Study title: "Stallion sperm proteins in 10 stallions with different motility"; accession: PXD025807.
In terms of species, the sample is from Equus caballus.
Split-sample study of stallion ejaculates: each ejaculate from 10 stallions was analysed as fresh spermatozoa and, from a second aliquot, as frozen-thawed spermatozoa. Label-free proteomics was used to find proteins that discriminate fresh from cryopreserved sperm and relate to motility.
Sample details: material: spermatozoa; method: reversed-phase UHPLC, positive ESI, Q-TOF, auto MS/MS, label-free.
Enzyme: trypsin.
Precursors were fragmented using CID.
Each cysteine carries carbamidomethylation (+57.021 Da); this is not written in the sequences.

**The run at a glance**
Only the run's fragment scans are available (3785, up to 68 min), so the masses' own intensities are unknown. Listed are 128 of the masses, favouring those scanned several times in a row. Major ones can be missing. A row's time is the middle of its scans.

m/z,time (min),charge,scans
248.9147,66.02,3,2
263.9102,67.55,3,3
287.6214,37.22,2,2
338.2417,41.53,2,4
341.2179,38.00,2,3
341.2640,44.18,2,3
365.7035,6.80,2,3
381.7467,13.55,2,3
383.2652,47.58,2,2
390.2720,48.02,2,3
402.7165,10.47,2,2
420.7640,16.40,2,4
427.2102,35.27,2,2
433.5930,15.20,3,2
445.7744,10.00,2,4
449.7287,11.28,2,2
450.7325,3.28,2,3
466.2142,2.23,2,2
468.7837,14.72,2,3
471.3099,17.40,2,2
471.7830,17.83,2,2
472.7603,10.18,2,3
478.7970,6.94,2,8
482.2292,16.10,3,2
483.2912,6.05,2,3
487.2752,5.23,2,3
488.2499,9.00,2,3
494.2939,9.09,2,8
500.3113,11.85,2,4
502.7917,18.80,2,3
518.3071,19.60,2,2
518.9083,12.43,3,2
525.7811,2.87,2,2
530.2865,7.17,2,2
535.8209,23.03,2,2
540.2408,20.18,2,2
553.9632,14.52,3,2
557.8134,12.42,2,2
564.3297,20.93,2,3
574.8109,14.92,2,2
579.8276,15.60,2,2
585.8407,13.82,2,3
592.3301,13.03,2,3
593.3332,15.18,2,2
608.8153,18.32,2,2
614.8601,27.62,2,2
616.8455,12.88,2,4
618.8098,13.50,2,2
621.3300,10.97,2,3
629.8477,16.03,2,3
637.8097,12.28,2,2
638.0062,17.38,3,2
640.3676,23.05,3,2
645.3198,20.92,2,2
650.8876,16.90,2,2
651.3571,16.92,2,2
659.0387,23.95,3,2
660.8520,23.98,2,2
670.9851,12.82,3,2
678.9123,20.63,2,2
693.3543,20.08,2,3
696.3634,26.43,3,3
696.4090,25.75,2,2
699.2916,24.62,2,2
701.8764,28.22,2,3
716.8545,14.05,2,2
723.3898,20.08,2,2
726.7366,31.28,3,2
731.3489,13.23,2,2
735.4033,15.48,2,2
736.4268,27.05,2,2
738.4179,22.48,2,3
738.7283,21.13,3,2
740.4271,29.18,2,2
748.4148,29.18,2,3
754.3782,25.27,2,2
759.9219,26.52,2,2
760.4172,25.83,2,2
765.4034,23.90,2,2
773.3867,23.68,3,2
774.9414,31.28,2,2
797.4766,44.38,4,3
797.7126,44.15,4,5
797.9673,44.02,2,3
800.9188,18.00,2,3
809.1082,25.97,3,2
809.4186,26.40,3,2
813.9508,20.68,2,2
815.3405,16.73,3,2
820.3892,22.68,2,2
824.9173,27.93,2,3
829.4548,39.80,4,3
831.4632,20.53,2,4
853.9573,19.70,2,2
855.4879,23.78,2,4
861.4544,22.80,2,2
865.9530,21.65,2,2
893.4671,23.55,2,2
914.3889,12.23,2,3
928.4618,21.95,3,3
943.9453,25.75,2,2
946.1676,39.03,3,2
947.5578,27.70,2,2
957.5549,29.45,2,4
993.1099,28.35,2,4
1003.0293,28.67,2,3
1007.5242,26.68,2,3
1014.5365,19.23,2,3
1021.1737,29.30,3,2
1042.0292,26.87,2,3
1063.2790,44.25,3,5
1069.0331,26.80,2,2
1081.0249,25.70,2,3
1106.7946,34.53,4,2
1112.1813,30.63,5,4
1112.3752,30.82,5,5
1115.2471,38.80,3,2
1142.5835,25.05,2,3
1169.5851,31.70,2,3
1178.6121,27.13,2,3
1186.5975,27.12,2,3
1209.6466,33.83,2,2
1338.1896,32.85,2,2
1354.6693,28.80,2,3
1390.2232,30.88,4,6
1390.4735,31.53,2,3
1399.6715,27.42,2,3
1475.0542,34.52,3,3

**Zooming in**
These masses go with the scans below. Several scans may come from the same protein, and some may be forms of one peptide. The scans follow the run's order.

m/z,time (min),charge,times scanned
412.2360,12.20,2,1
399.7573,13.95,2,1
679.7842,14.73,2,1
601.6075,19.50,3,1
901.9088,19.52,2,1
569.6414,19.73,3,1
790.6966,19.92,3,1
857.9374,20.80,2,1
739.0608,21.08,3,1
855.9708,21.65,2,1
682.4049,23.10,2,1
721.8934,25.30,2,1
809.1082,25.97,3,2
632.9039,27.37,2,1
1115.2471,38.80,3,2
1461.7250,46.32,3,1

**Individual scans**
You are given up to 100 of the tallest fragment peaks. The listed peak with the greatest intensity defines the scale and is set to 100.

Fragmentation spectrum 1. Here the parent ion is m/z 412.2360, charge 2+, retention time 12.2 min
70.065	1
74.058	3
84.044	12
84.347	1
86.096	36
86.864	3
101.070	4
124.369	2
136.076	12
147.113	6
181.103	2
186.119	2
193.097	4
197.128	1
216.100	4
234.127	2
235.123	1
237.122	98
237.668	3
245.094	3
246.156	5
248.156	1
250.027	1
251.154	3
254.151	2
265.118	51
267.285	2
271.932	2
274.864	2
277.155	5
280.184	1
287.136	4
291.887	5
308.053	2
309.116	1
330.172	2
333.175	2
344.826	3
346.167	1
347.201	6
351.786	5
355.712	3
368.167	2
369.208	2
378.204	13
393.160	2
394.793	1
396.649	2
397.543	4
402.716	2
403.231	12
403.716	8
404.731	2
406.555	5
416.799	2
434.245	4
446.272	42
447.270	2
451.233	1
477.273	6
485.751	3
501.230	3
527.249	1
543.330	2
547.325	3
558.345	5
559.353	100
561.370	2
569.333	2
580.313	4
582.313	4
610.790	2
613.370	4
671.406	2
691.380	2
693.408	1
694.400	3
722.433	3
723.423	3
Top candidate: TYLVTAR, fairly high
Source protein: 5'-nucleotidase, cytosolic IB (NT5C1B, F7AJ59)
Identified fragments:
86.096	L/I immonium
136.076	Y immonium
237.122	a2
246.156	y2
265.118	b2
277.155	internal-YL
280.184	y5++
330.172	y3-NH3
347.201	y3
378.204	b3
403.231	prec-H2O++
446.272	y4
477.273	b4
559.353	y5
722.433	y6

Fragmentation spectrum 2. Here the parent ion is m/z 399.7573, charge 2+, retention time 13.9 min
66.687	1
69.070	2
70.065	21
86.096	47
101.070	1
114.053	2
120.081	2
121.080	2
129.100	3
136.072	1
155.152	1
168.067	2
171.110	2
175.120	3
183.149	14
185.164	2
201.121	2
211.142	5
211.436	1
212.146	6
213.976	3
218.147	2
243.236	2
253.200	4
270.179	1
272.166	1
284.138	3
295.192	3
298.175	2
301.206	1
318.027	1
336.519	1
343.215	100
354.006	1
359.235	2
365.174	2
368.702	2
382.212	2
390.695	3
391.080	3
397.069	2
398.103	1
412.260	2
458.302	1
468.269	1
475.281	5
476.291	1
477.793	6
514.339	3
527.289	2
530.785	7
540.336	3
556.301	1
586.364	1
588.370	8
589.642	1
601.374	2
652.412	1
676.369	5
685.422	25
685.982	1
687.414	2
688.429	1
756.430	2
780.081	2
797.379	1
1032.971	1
Top candidate: IPLGTVAK, fairly high
Source protein: Spermatogenesis-associated protein 31E1-like (LOC102147401, A0A5F5PHU1)
Identified fragments:
70.065	P immonium
86.096	L/I immonium
129.100	y1-H2O
183.149	a2
201.121	y2-NH3
211.142	b2
218.147	y2
343.215	y7++
475.281	y5
588.370	y6
652.412	b7
685.422	y7

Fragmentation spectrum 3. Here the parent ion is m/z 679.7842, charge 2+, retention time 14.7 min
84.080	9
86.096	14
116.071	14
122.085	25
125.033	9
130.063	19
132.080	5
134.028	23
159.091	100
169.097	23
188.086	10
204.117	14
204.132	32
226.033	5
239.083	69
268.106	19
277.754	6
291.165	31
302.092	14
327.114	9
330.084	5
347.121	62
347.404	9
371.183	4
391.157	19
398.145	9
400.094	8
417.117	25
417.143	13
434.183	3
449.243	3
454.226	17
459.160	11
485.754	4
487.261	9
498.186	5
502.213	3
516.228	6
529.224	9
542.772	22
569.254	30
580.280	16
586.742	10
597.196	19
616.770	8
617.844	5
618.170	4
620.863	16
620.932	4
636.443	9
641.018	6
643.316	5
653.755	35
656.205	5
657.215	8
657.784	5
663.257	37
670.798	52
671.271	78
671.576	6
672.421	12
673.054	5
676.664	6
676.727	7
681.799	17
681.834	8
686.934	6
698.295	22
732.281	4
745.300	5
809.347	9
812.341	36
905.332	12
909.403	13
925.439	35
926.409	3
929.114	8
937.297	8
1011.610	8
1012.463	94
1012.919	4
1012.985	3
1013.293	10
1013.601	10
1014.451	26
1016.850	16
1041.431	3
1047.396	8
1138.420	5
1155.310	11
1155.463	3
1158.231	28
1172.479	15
Top candidate: WCSLNEDYSGK, high
Source protein: Fibronectin type-II domain-containing protein (A0A3Q2I719)
Identified fragments:
84.080	K-NH3 immonium
86.096	L/I immonium
159.091	W immonium
204.132	y2
291.165	y3
347.121	b2
454.226	y4
529.224	b4-H2O
569.254	y5
586.742	y10++
671.271	prec-NH3++
698.295	y6
812.341	y7
905.332	b7
925.439	y8
1012.463	y9
1138.420	b9-NH3
1155.463	b9
1172.479	y10

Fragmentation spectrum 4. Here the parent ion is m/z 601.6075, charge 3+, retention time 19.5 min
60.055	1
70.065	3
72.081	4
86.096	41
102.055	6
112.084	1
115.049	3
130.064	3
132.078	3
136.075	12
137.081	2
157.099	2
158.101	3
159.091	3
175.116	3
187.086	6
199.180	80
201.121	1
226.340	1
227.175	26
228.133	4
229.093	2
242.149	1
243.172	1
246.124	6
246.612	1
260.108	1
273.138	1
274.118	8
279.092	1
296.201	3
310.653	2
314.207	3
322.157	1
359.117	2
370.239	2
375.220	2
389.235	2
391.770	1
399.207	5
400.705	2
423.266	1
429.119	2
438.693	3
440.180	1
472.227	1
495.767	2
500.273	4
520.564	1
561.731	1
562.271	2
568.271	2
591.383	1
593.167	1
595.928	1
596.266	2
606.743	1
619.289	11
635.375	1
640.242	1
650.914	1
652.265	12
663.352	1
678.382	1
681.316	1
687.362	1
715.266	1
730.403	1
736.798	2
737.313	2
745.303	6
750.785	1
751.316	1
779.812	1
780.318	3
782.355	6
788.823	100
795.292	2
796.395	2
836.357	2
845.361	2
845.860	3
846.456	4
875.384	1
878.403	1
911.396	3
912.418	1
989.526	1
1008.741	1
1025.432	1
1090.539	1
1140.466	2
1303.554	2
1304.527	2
Top candidate: LISWYDNEYGYSHR, high
Source protein: Glyceraldehyde-3-phosphate dehydrogenase (GAPDHS, A0A3Q2LU41)
Identified fragments:
86.096	L/I immonium
102.055	E immonium
136.075	Y immonium
137.081	Y immonium isotope
159.091	W immonium
175.116	y1
199.180	a2
201.121	internal-IS
227.175	b2
246.124	internal-SW-CO
274.118	internal-SW
296.201	b3-H2O
314.207	b3
359.117	internal-DNE
399.207	y3
561.731	y9-H2O++
562.271	y4
595.928	prec-NH3+++
596.266	prec-NH3+++ isotope
619.289	y5
652.265	y10++
663.352	b5
736.798	y11-NH3++
745.303	y11++
779.812	y12-H2O++
780.318	y12-NH3++
782.355	y6
788.823	y12++
836.357	y13-H2O++
845.361	y13++
845.860	y13++ isotope
875.384	b7-NH3
911.396	y7
1025.432	y8
1140.466	y9
1303.554	y10

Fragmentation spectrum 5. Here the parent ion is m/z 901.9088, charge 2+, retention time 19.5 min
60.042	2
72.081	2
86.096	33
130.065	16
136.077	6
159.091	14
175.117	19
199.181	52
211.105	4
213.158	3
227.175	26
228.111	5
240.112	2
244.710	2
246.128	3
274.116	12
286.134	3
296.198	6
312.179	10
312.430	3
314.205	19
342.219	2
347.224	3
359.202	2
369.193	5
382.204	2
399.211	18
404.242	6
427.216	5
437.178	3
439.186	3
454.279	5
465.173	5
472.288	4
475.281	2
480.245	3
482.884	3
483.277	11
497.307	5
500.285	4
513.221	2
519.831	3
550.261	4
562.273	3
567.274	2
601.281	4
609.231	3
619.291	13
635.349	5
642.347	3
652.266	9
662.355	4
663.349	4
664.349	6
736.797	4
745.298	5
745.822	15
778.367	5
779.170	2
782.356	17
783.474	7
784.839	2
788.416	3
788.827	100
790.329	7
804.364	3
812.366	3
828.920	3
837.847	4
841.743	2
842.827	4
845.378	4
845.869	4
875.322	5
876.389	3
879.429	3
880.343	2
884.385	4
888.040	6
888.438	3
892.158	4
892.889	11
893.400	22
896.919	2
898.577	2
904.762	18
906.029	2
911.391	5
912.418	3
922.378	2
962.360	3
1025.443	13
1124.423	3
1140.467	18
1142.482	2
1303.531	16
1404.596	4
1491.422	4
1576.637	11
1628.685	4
Same neutral mass as scan 4, in a different charge state and at about the same time. The peaks in common include that scan's y7, y8, y9, y10, y10++, y11++, y12++ and y13++.
Top candidate: LISWYDNEYGYSHR, high
Source protein: Glyceraldehyde-3-phosphate dehydrogenase (GAPDHS, A0A3Q2LU41)
Identified fragments:
86.096	L/I immonium
136.077	Y immonium
159.091	W immonium
175.117	y1
199.181	a2
227.175	b2
274.116	internal-SW
296.198	b3-H2O
312.179	y2
314.205	b3
399.211	y3
437.178	internal-SWY
465.173	internal-WYD
472.288	a4
500.285	b4
513.221	y8++
550.261	internal-ISWY
562.273	y4
601.281	y5-H2O
619.291	y5
635.349	a5
652.266	y10++
663.349	b5
736.797	y11-NH3++
745.298	y11++
778.367	b6
782.356	y6
788.827	y12++
845.378	y13++
892.889	prec-H2O++
893.400	prec-NH3++
911.391	y7
1025.443	y8
1140.467	y9
1303.531	y10
1404.596	b11
1576.637	y12
1628.685	b13

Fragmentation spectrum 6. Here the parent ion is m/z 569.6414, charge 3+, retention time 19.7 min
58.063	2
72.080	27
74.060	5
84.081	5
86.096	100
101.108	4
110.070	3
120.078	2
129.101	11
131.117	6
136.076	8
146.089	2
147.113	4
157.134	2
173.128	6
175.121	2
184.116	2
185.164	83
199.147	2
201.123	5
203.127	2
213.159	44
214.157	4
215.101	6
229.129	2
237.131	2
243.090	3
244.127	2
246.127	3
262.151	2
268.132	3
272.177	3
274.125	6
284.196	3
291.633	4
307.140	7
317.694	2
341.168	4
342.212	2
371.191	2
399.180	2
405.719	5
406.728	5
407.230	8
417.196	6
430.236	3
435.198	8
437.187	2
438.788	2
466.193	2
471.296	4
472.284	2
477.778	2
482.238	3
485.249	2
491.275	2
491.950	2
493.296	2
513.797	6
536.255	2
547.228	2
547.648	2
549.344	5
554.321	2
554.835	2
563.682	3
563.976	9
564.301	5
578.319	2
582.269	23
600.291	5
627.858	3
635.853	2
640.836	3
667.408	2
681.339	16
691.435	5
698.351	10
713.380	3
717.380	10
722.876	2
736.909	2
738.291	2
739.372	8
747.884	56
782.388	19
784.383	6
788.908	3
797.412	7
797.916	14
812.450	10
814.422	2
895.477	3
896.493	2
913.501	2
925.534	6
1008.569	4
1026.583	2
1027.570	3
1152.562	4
Top candidate: LVVDKQEITVFQCK, high
Source protein: Glyceraldehyde-3-phosphate dehydrogenase (GAPDHS, A0A3Q2LU41)
Identified fragments:
72.080	V immonium
74.060	y1++
84.081	K-NH3 immonium
86.096	L/I immonium
101.108	K immonium
120.078	F immonium
129.101	y1-H2O
147.113	y1
173.128	internal-TV-CO
185.164	a2
201.123	internal-TV
213.159	b2
215.101	internal-VD
244.127	internal-DK
307.140	y2
341.168	y5++
342.212	b6++
371.191	internal-QEI
406.728	b7++
435.198	y3
513.797	b9++
554.321	b10-H2O++
582.269	y4
627.858	b11-H2O++
640.836	y10++
681.339	y5
698.351	y11++
739.372	y12-NH3++
747.884	y12++
782.388	y6
788.908	y13-NH3++
797.412	y13++
812.450	b7
895.477	y7
925.534	b8
1008.569	b9-H2O
1026.583	b9
1152.562	y9

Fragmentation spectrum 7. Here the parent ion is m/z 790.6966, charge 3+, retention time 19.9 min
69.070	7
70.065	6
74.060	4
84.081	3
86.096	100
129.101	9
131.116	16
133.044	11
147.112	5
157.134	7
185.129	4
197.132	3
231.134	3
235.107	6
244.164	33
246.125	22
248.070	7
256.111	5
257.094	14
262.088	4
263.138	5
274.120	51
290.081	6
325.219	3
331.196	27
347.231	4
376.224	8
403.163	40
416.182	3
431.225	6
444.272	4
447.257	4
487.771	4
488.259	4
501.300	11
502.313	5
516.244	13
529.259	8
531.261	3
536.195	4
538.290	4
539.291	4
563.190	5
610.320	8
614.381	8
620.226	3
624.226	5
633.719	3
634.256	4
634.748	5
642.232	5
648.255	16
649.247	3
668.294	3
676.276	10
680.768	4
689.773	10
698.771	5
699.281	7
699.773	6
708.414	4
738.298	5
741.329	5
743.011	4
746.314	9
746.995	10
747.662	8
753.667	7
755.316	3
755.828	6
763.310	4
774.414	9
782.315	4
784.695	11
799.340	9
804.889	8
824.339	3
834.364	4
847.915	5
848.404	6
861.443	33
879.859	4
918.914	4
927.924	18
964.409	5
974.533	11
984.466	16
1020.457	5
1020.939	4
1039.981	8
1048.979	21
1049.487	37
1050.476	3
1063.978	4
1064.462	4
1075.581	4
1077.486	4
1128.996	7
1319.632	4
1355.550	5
Top candidate: ICELCSCKDETLSCIGLSPK, high
Source protein: LRRC37A/B like protein 1 C-terminal domain-containing protein (LOC100063851, A0A9L0T5T2)
Identified fragments:
70.065	P immonium
74.060	y1++
84.081	K-NH3 immonium
86.096	L/I immonium
129.101	y1-H2O
133.044	C(cam) immonium
147.112	y1
244.164	y2
246.125	a2
248.070	internal-CS
256.111	b2-H2O
274.120	b2
290.081	internal-CE
331.196	y3
403.163	b3
431.225	y8++
487.771	y9++
501.300	y5
516.244	b4
536.195	internal-CSCK
538.290	y10++
563.190	internal-CELC
614.381	y6
648.255	b10++
676.276	b5
689.773	b11-H2O++
698.771	b11++
746.314	b12-H2O++
755.316	b12++
763.310	b6
774.414	y7
784.695	prec-H2O+++
847.915	y15++
861.443	y8
918.914	y16-H2O++
927.924	y16++
974.533	y9
984.466	y17++
1020.457	b17++
1039.981	y18-H2O++
1048.979	y18++
1049.487	y18++ isotope
1063.978	b18++
1075.581	y10
1128.996	y19++
1319.632	y12

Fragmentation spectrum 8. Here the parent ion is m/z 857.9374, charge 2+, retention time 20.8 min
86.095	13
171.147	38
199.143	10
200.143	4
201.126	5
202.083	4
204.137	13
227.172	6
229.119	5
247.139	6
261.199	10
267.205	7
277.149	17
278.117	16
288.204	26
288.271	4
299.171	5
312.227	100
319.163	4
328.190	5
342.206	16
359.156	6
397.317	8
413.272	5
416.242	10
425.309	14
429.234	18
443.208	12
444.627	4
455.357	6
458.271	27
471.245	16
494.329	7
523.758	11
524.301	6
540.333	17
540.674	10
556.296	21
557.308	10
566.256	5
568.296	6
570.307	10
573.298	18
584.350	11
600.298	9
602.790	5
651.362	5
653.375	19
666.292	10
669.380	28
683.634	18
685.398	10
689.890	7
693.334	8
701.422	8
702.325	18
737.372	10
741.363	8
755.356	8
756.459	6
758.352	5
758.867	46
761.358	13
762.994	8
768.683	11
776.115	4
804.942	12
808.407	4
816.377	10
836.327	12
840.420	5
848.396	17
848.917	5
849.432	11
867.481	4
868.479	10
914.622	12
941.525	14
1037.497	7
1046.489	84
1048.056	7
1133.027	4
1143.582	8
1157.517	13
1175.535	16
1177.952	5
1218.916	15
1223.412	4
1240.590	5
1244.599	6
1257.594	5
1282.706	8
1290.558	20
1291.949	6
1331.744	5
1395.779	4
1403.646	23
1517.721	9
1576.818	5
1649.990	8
Top candidate: VVILDEPTSGMDPVSR, high
Source protein: ATP binding cassette subfamily A member 14 (ABCA14, F6UX18)
Identified fragments:
86.095	L/I immonium
171.147	a2
199.143	b2
229.119	internal-LD
312.227	b3
397.317	a4
425.309	b4
458.271	y4
471.245	internal-ILDE
540.333	b5
573.298	y5
651.362	b6-H2O
669.380	b6
702.325	y13++
758.867	y14++
761.358	y7
808.407	y15++
848.396	y8
849.432	prec-NH3++
867.481	b8
1046.489	y10
1157.517	y11-H2O
1175.535	y11
1257.594	b12
1290.558	y12
1403.646	y13

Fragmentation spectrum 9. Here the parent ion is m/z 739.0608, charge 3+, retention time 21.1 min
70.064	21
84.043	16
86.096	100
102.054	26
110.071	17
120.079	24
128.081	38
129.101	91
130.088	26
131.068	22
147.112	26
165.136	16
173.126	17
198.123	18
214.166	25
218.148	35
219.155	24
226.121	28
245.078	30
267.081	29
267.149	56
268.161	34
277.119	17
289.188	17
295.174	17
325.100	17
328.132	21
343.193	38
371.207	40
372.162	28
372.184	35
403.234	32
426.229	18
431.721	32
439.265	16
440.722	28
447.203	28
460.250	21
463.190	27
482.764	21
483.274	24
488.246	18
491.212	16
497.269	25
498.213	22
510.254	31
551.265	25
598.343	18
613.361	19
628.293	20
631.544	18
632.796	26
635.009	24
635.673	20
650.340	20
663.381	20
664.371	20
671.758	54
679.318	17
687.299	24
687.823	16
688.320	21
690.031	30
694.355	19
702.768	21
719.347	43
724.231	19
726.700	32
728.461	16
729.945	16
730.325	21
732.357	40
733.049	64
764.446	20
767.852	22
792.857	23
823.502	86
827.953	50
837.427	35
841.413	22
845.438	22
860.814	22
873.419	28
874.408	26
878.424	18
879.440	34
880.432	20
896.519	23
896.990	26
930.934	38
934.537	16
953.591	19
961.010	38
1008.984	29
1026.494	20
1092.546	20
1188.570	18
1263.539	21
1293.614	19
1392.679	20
Top candidate: FFQHEALFEN[Deamidated]KPLAQGPLK, low or FFQHEALFENKPLAQGPLK selected as M+1, very low or FFQ[Deamidated]HEALFENKPLAQGPLK, very low
Source protein: 5'-nucleotidase, cytosolic IB (NT5C1B, F7AJ59)
Identified fragments, taking the likeliest candidate:
70.064	P immonium
86.096	L/I immonium
102.054	E immonium
110.071	H immonium
120.079	F immonium
129.101	y1-H2O
130.088	y1-NH3
147.112	y1
267.149	a2
372.162	b6-NH3++
598.343	y11++
613.361	y6
632.796	b10++
687.823	b11-H2O++
688.320	b11-NH3++
690.031	y18+++
733.049	prec-H2O+++
823.502	y8
837.427	b14++
845.438	a7
873.419	b7
896.990	y16++
961.010	y17++
1026.494	b18-NH3++
1392.679	b11

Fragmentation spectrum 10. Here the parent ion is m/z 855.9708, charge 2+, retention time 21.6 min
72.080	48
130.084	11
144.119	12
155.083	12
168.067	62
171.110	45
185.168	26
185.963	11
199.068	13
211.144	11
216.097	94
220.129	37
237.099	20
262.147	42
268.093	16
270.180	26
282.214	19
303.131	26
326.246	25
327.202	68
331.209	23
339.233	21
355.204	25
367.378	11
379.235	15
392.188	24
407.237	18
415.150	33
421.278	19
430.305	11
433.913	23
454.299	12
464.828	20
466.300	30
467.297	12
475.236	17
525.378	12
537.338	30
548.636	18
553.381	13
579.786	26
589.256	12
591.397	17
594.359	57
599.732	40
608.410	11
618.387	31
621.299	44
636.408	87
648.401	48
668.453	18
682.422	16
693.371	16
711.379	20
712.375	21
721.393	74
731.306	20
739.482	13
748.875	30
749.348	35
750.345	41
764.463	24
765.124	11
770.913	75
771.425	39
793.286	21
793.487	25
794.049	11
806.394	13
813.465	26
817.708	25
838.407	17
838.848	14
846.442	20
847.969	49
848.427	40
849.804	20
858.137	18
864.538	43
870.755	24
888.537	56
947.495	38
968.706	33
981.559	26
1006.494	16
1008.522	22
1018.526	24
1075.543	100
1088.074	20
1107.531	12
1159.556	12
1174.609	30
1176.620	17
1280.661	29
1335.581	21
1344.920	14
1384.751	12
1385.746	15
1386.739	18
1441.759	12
Top candidate: AVVGPLVGAVVQGTNSSR, fairly high
Source protein: glycerol kinase (GK2, F6UEE0)
Identified fragments:
72.080	V immonium
171.110	b2
262.147	y2
270.180	b3
303.131	internal-TNS
327.202	b4
537.338	b6
608.410	a7
618.387	b7-H2O
621.299	y6
636.408	b7
712.375	y15-H2O++
721.393	y15++
749.348	y7
764.463	b9
770.913	y16++
848.427	y8
947.495	y9
1018.526	y10
1075.543	y11
1174.609	y12
1384.751	y14
1385.746	y14 isotope
1386.739	y14 2nd isotope
1441.759	y15

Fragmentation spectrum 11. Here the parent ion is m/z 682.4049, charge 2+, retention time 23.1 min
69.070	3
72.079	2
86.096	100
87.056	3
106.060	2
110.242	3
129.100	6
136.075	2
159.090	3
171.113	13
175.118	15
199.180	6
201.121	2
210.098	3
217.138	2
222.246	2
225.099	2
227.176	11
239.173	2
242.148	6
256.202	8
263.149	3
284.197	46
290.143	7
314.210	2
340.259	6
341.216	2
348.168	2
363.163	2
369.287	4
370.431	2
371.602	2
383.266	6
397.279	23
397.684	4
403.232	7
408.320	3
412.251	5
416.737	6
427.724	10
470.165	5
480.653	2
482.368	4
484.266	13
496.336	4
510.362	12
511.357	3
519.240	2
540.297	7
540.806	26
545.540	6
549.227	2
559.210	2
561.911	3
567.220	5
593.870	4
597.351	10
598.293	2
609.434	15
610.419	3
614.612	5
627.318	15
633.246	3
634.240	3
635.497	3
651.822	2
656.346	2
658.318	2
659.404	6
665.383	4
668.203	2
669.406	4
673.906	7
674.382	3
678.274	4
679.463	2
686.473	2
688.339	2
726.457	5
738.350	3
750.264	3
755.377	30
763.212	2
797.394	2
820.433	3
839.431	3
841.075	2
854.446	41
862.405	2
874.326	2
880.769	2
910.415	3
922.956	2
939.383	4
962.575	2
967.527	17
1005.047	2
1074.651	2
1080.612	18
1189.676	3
Top candidate: GLILLVQSHLDR, high
Source protein: a variant or close relative of Spermatogenesis-associated protein 31E1-like (LOC102147401, A0A5F5PHU1)
Identified fragments:
72.079	V immonium
86.096	L/I immonium
171.113	b2
175.118	y1
199.180	internal-LI-CO
225.099	internal-SH
227.176	internal-LI
256.202	a3
284.197	b3
290.143	y2
340.259	internal-LIL
341.216	internal-LVQ
369.287	a4
397.279	b4
403.232	y3
427.724	y7++
482.368	a5
484.266	y8++
510.362	b5
540.806	y9++
597.351	y10++
609.434	b6
627.318	y5
738.350	y6-NH3
755.377	y6
854.446	y7
967.527	y8
1074.651	b10
1080.612	y9
1189.676	b11

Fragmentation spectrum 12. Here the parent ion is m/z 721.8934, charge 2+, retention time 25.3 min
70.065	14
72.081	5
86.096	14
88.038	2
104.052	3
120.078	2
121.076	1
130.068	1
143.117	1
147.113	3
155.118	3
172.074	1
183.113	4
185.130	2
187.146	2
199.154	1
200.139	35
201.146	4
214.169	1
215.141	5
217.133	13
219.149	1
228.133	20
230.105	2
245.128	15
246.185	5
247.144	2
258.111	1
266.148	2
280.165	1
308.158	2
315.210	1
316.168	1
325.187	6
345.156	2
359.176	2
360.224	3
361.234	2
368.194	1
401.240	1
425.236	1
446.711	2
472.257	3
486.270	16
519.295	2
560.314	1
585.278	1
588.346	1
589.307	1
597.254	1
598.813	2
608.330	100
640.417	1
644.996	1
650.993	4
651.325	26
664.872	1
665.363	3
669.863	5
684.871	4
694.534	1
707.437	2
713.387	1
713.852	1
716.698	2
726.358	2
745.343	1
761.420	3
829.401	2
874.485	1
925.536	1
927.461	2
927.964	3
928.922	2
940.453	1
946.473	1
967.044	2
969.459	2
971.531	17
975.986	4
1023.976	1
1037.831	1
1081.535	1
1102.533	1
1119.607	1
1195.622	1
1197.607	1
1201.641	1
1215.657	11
Top candidate: NLPFPLNCQLVK, high
Source protein: F-actin-capping protein subunit beta (CAPZB, A0A9L0SJ58)
Identified fragments:
70.065	P immonium
72.081	V immonium
86.096	L/I immonium
120.078	F immonium
147.113	y1
200.139	a2
217.133	internal-PF-CO
228.133	b2
245.128	internal-PF
246.185	y2
308.158	b3-NH3
325.187	b3
472.257	b4
486.270	y8++
608.330	y10++
664.872	y11++
665.363	b6-NH3
713.387	prec-NH3++
726.358	internal-PLNCQL
874.485	y7
971.531	y8
1197.607	b10
1215.657	y10

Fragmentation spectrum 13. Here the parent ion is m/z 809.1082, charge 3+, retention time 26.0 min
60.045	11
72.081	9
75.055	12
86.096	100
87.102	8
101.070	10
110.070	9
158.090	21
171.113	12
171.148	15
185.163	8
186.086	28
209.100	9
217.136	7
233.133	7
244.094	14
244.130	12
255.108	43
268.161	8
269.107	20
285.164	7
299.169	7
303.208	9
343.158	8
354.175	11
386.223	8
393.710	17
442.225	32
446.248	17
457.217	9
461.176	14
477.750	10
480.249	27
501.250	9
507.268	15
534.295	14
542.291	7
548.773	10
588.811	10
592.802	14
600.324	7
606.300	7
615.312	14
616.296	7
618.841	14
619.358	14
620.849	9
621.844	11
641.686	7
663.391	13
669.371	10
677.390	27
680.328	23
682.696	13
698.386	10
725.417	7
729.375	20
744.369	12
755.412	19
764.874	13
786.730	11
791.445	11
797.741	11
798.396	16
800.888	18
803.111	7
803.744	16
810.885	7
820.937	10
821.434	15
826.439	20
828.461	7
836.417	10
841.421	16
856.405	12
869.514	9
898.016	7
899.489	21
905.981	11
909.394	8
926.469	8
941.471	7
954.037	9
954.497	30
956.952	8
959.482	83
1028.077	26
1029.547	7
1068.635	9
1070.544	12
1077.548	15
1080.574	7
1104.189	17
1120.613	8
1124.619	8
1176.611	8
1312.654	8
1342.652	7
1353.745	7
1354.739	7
Top candidate: NASVFINRPALGILPPENFVEK, fairly high
Source protein: 4-aminobutyrate aminotransferase, mitochondrial (ABAT, A0A5F5PIM6)
Identified fragments:
60.045	S immonium
72.081	V immonium
86.096	L/I immonium
158.090	a2
186.086	b2
255.108	b3-H2O
354.175	b4-H2O
480.249	y8++
501.250	b5-H2O
615.312	b6-NH3
620.849	b12++
621.844	y11++
669.371	y12-H2O++
677.390	b13++
725.417	b14-NH3++
803.111	prec-H2O+++
941.471	y8-H2O
954.037	y17++
959.482	y8
1120.613	y20++
1353.745	b13
1354.739	b13 isotope
Apparently also in the isolation window: HMTFVIGINTNMIQAGLEAHTK (3+, m/z 809.42): b2 269.107, y6 698.386, b6 729.375, y8 826.439, y9 954.497

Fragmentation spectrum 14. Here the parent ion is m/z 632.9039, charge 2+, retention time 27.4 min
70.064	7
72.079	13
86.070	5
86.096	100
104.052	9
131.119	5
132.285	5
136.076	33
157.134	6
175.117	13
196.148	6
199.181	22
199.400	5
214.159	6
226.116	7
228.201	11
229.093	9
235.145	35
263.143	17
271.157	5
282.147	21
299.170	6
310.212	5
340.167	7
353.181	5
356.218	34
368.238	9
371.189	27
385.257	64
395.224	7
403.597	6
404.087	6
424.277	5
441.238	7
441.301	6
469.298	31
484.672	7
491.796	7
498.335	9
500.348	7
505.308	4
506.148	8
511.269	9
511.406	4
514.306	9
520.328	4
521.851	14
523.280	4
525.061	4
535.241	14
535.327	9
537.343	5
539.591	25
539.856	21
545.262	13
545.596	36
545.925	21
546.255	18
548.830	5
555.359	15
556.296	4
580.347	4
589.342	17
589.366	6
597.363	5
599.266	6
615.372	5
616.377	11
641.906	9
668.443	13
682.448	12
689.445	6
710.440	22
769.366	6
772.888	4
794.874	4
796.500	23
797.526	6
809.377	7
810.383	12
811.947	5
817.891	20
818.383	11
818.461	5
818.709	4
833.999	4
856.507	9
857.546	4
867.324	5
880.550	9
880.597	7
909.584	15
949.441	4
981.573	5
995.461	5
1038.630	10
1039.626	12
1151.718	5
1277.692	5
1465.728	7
Top candidate: ILEIQLGIPIR, high
Source protein: Family with sequence similarity 205 member A (LOC100060718, A0A5F5PG83)
Identified fragments:
70.064	P immonium
86.096	L/I immonium
175.117	y1
199.181	a2
299.170	internal-QLG
353.181	internal-EIQ-H2O
356.218	b3
371.189	internal-EIQ
385.257	y3
469.298	b4
498.335	y4
555.359	y5
597.363	b5
668.443	y6
682.448	a6
710.440	b6
796.500	y7
880.550	b8
909.584	y8
1038.630	y9
1039.626	y9 isotope
1151.718	y10

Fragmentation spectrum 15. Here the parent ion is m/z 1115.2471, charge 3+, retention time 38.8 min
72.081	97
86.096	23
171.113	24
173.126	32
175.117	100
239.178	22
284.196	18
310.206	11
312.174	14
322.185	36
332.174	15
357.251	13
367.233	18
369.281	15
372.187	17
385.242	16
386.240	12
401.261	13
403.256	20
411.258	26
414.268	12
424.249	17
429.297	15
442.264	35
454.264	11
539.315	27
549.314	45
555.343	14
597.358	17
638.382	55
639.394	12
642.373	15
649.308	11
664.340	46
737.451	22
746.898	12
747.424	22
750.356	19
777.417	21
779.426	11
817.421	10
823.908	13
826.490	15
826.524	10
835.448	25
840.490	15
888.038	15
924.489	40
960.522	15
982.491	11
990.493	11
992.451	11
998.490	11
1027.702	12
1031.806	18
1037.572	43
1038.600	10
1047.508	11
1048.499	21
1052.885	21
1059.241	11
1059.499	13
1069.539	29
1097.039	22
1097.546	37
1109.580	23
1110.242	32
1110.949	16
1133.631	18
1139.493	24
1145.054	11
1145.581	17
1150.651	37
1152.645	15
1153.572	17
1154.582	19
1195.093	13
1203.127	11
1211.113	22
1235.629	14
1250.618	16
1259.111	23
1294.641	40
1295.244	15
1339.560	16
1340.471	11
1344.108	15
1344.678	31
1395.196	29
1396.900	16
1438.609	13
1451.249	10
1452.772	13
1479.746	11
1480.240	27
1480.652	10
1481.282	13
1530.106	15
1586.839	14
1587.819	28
Top candidate: no peptide assigned
A peptide near this m/z would explain some peaks: VALTGLTVAEYFRDQEGQDVLLFIDNIFR (3+, m/z 1114.91): b2 171.113, y1 175.117, b3 284.196, y2 322.185, b4 385.242, b5 442.264, y4 549.314, y5 664.340, y7 924.489, y8 1037.572

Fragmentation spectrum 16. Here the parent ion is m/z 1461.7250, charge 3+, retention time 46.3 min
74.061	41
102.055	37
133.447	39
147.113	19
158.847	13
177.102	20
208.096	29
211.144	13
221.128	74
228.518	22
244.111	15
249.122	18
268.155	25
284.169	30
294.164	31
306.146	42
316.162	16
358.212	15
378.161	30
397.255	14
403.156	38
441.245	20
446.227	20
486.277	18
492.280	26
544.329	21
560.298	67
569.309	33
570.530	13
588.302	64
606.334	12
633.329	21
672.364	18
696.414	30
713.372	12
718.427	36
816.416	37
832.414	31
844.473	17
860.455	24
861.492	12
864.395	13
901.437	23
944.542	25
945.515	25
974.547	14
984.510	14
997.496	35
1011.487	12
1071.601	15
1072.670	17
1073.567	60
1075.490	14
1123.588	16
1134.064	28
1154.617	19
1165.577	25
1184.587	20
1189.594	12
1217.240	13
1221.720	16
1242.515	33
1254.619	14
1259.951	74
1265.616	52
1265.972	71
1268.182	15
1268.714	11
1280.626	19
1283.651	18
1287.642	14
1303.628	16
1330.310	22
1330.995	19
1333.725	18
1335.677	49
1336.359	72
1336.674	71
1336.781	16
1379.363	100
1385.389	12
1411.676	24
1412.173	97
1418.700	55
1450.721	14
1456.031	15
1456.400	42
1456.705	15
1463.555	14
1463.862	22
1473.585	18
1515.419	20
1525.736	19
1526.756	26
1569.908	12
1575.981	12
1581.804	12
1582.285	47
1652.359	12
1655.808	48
Top candidate: TFEPLPFLQFINLGCN[Deamidated]LLTELSFGTFQAWHGMQFLHK, medium or TFEPLPFLQFIN[Deamidated]LGCNLLTELSFGTFQAWHGMQFLHK, very low or TFEPLPFLQFINLGCNLLTELSFGTFQ[Deamidated]AWHGMQFLHK, very low
The site of the modification is ambiguous.
Source protein: LRRC37A/B like protein 1 C-terminal domain-containing protein (LOC100063851, A0A9L0T5T2)
Identified fragments, taking the likeliest candidate:
74.061	y1++
102.055	E immonium
147.113	y1
221.128	a2
249.122	b2
284.169	y2
306.146	internal-FGT
358.212	internal-LPF
378.161	b3
397.255	y3
544.329	y4
588.302	b5
832.414	b7
860.455	y7
945.515	b8
997.496	y8
1073.567	b9
1189.594	y20++
1254.619	y10
1303.628	y22++
1333.725	b11
1412.173	y24++
1456.031	prec-NH3+++
1525.736	y26++
1582.285	y27++
1655.808	y28++

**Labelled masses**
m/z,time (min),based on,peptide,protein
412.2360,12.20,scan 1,TYLVTAR,NT5C1B
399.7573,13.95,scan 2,IPLGTVAK,Spermatogenesis-associated protein 31E1-like (A0A5F5PHU1)
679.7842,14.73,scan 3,WCSLNEDYSGK,Fibronectin type-II domain-containing protein (A0A3Q2I719)
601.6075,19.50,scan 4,LISWYDNEYGYSHR,GAPDHS
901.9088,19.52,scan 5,LISWYDNEYGYSHR,GAPDHS
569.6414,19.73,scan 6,LVVDKQEITVFQCK,GAPDHS
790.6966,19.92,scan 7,ICELCSCKDETLSCIGLSPK,LRRC37A/B like protein 1 C-terminal domain-containing protein (A0A9L0T5T2)
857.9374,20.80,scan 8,VVILDEPTSGMDPVSR,ABCA14
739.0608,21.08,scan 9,FFQHEALFEN[Deamidated]KPLAQGPLK (modification uncertain),NT5C1B
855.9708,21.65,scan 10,AVVGPLVGAVVQGTNSSR,GK2
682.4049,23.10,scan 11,GLILLVQSHLDR,a variant or close relative of Spermatogenesis-associated protein 31E1-like (A0A5F5PHU1)
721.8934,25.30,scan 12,NLPFPLNCQLVK,CAPZB
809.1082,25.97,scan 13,NASVFINRPALGILPPENFVEK,ABAT
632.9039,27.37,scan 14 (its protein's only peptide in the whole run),ILEIQLGIPIR,Family with sequence similarity 205 member A (A0A5F5PG83) (rests on one peptide)
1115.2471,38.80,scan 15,unknown,-
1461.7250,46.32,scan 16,TFEPLPFLQFINLGCN[Deamidated]LLTELSFGTFQAWHGMQFLHK (site uncertain),LRRC37A/B like protein 1 C-terminal domain-containing protein (A0A9L0T5T2)

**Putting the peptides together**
- Scans 1 and 9: 2 peptides of 5'-nucleotidase, cytosolic IB (NT5C1B, F7AJ59). These scans cover residues 484-502 and 528-534 of its 608 residues.
- Scans 2 and 11: 2 peptides of Spermatogenesis-associated protein 31E1-like (LOC102147401, A0A5F5PHU1) or of its close relatives.
- Scans 4, 5 and 6: 2 peptides of Glyceraldehyde-3-phosphate dehydrogenase (GAPDHS, A0A3Q2LU41). These scans cover residues 126-139 and 370-383 of its 396 residues.
- Scans 7 and 16: 2 peptides of LRRC37A/B like protein 1 C-terminal domain-containing protein (LOC100063851, A0A9L0T5T2). These scans cover residues 1082-1101 and 1184-1220 of its 2060 residues.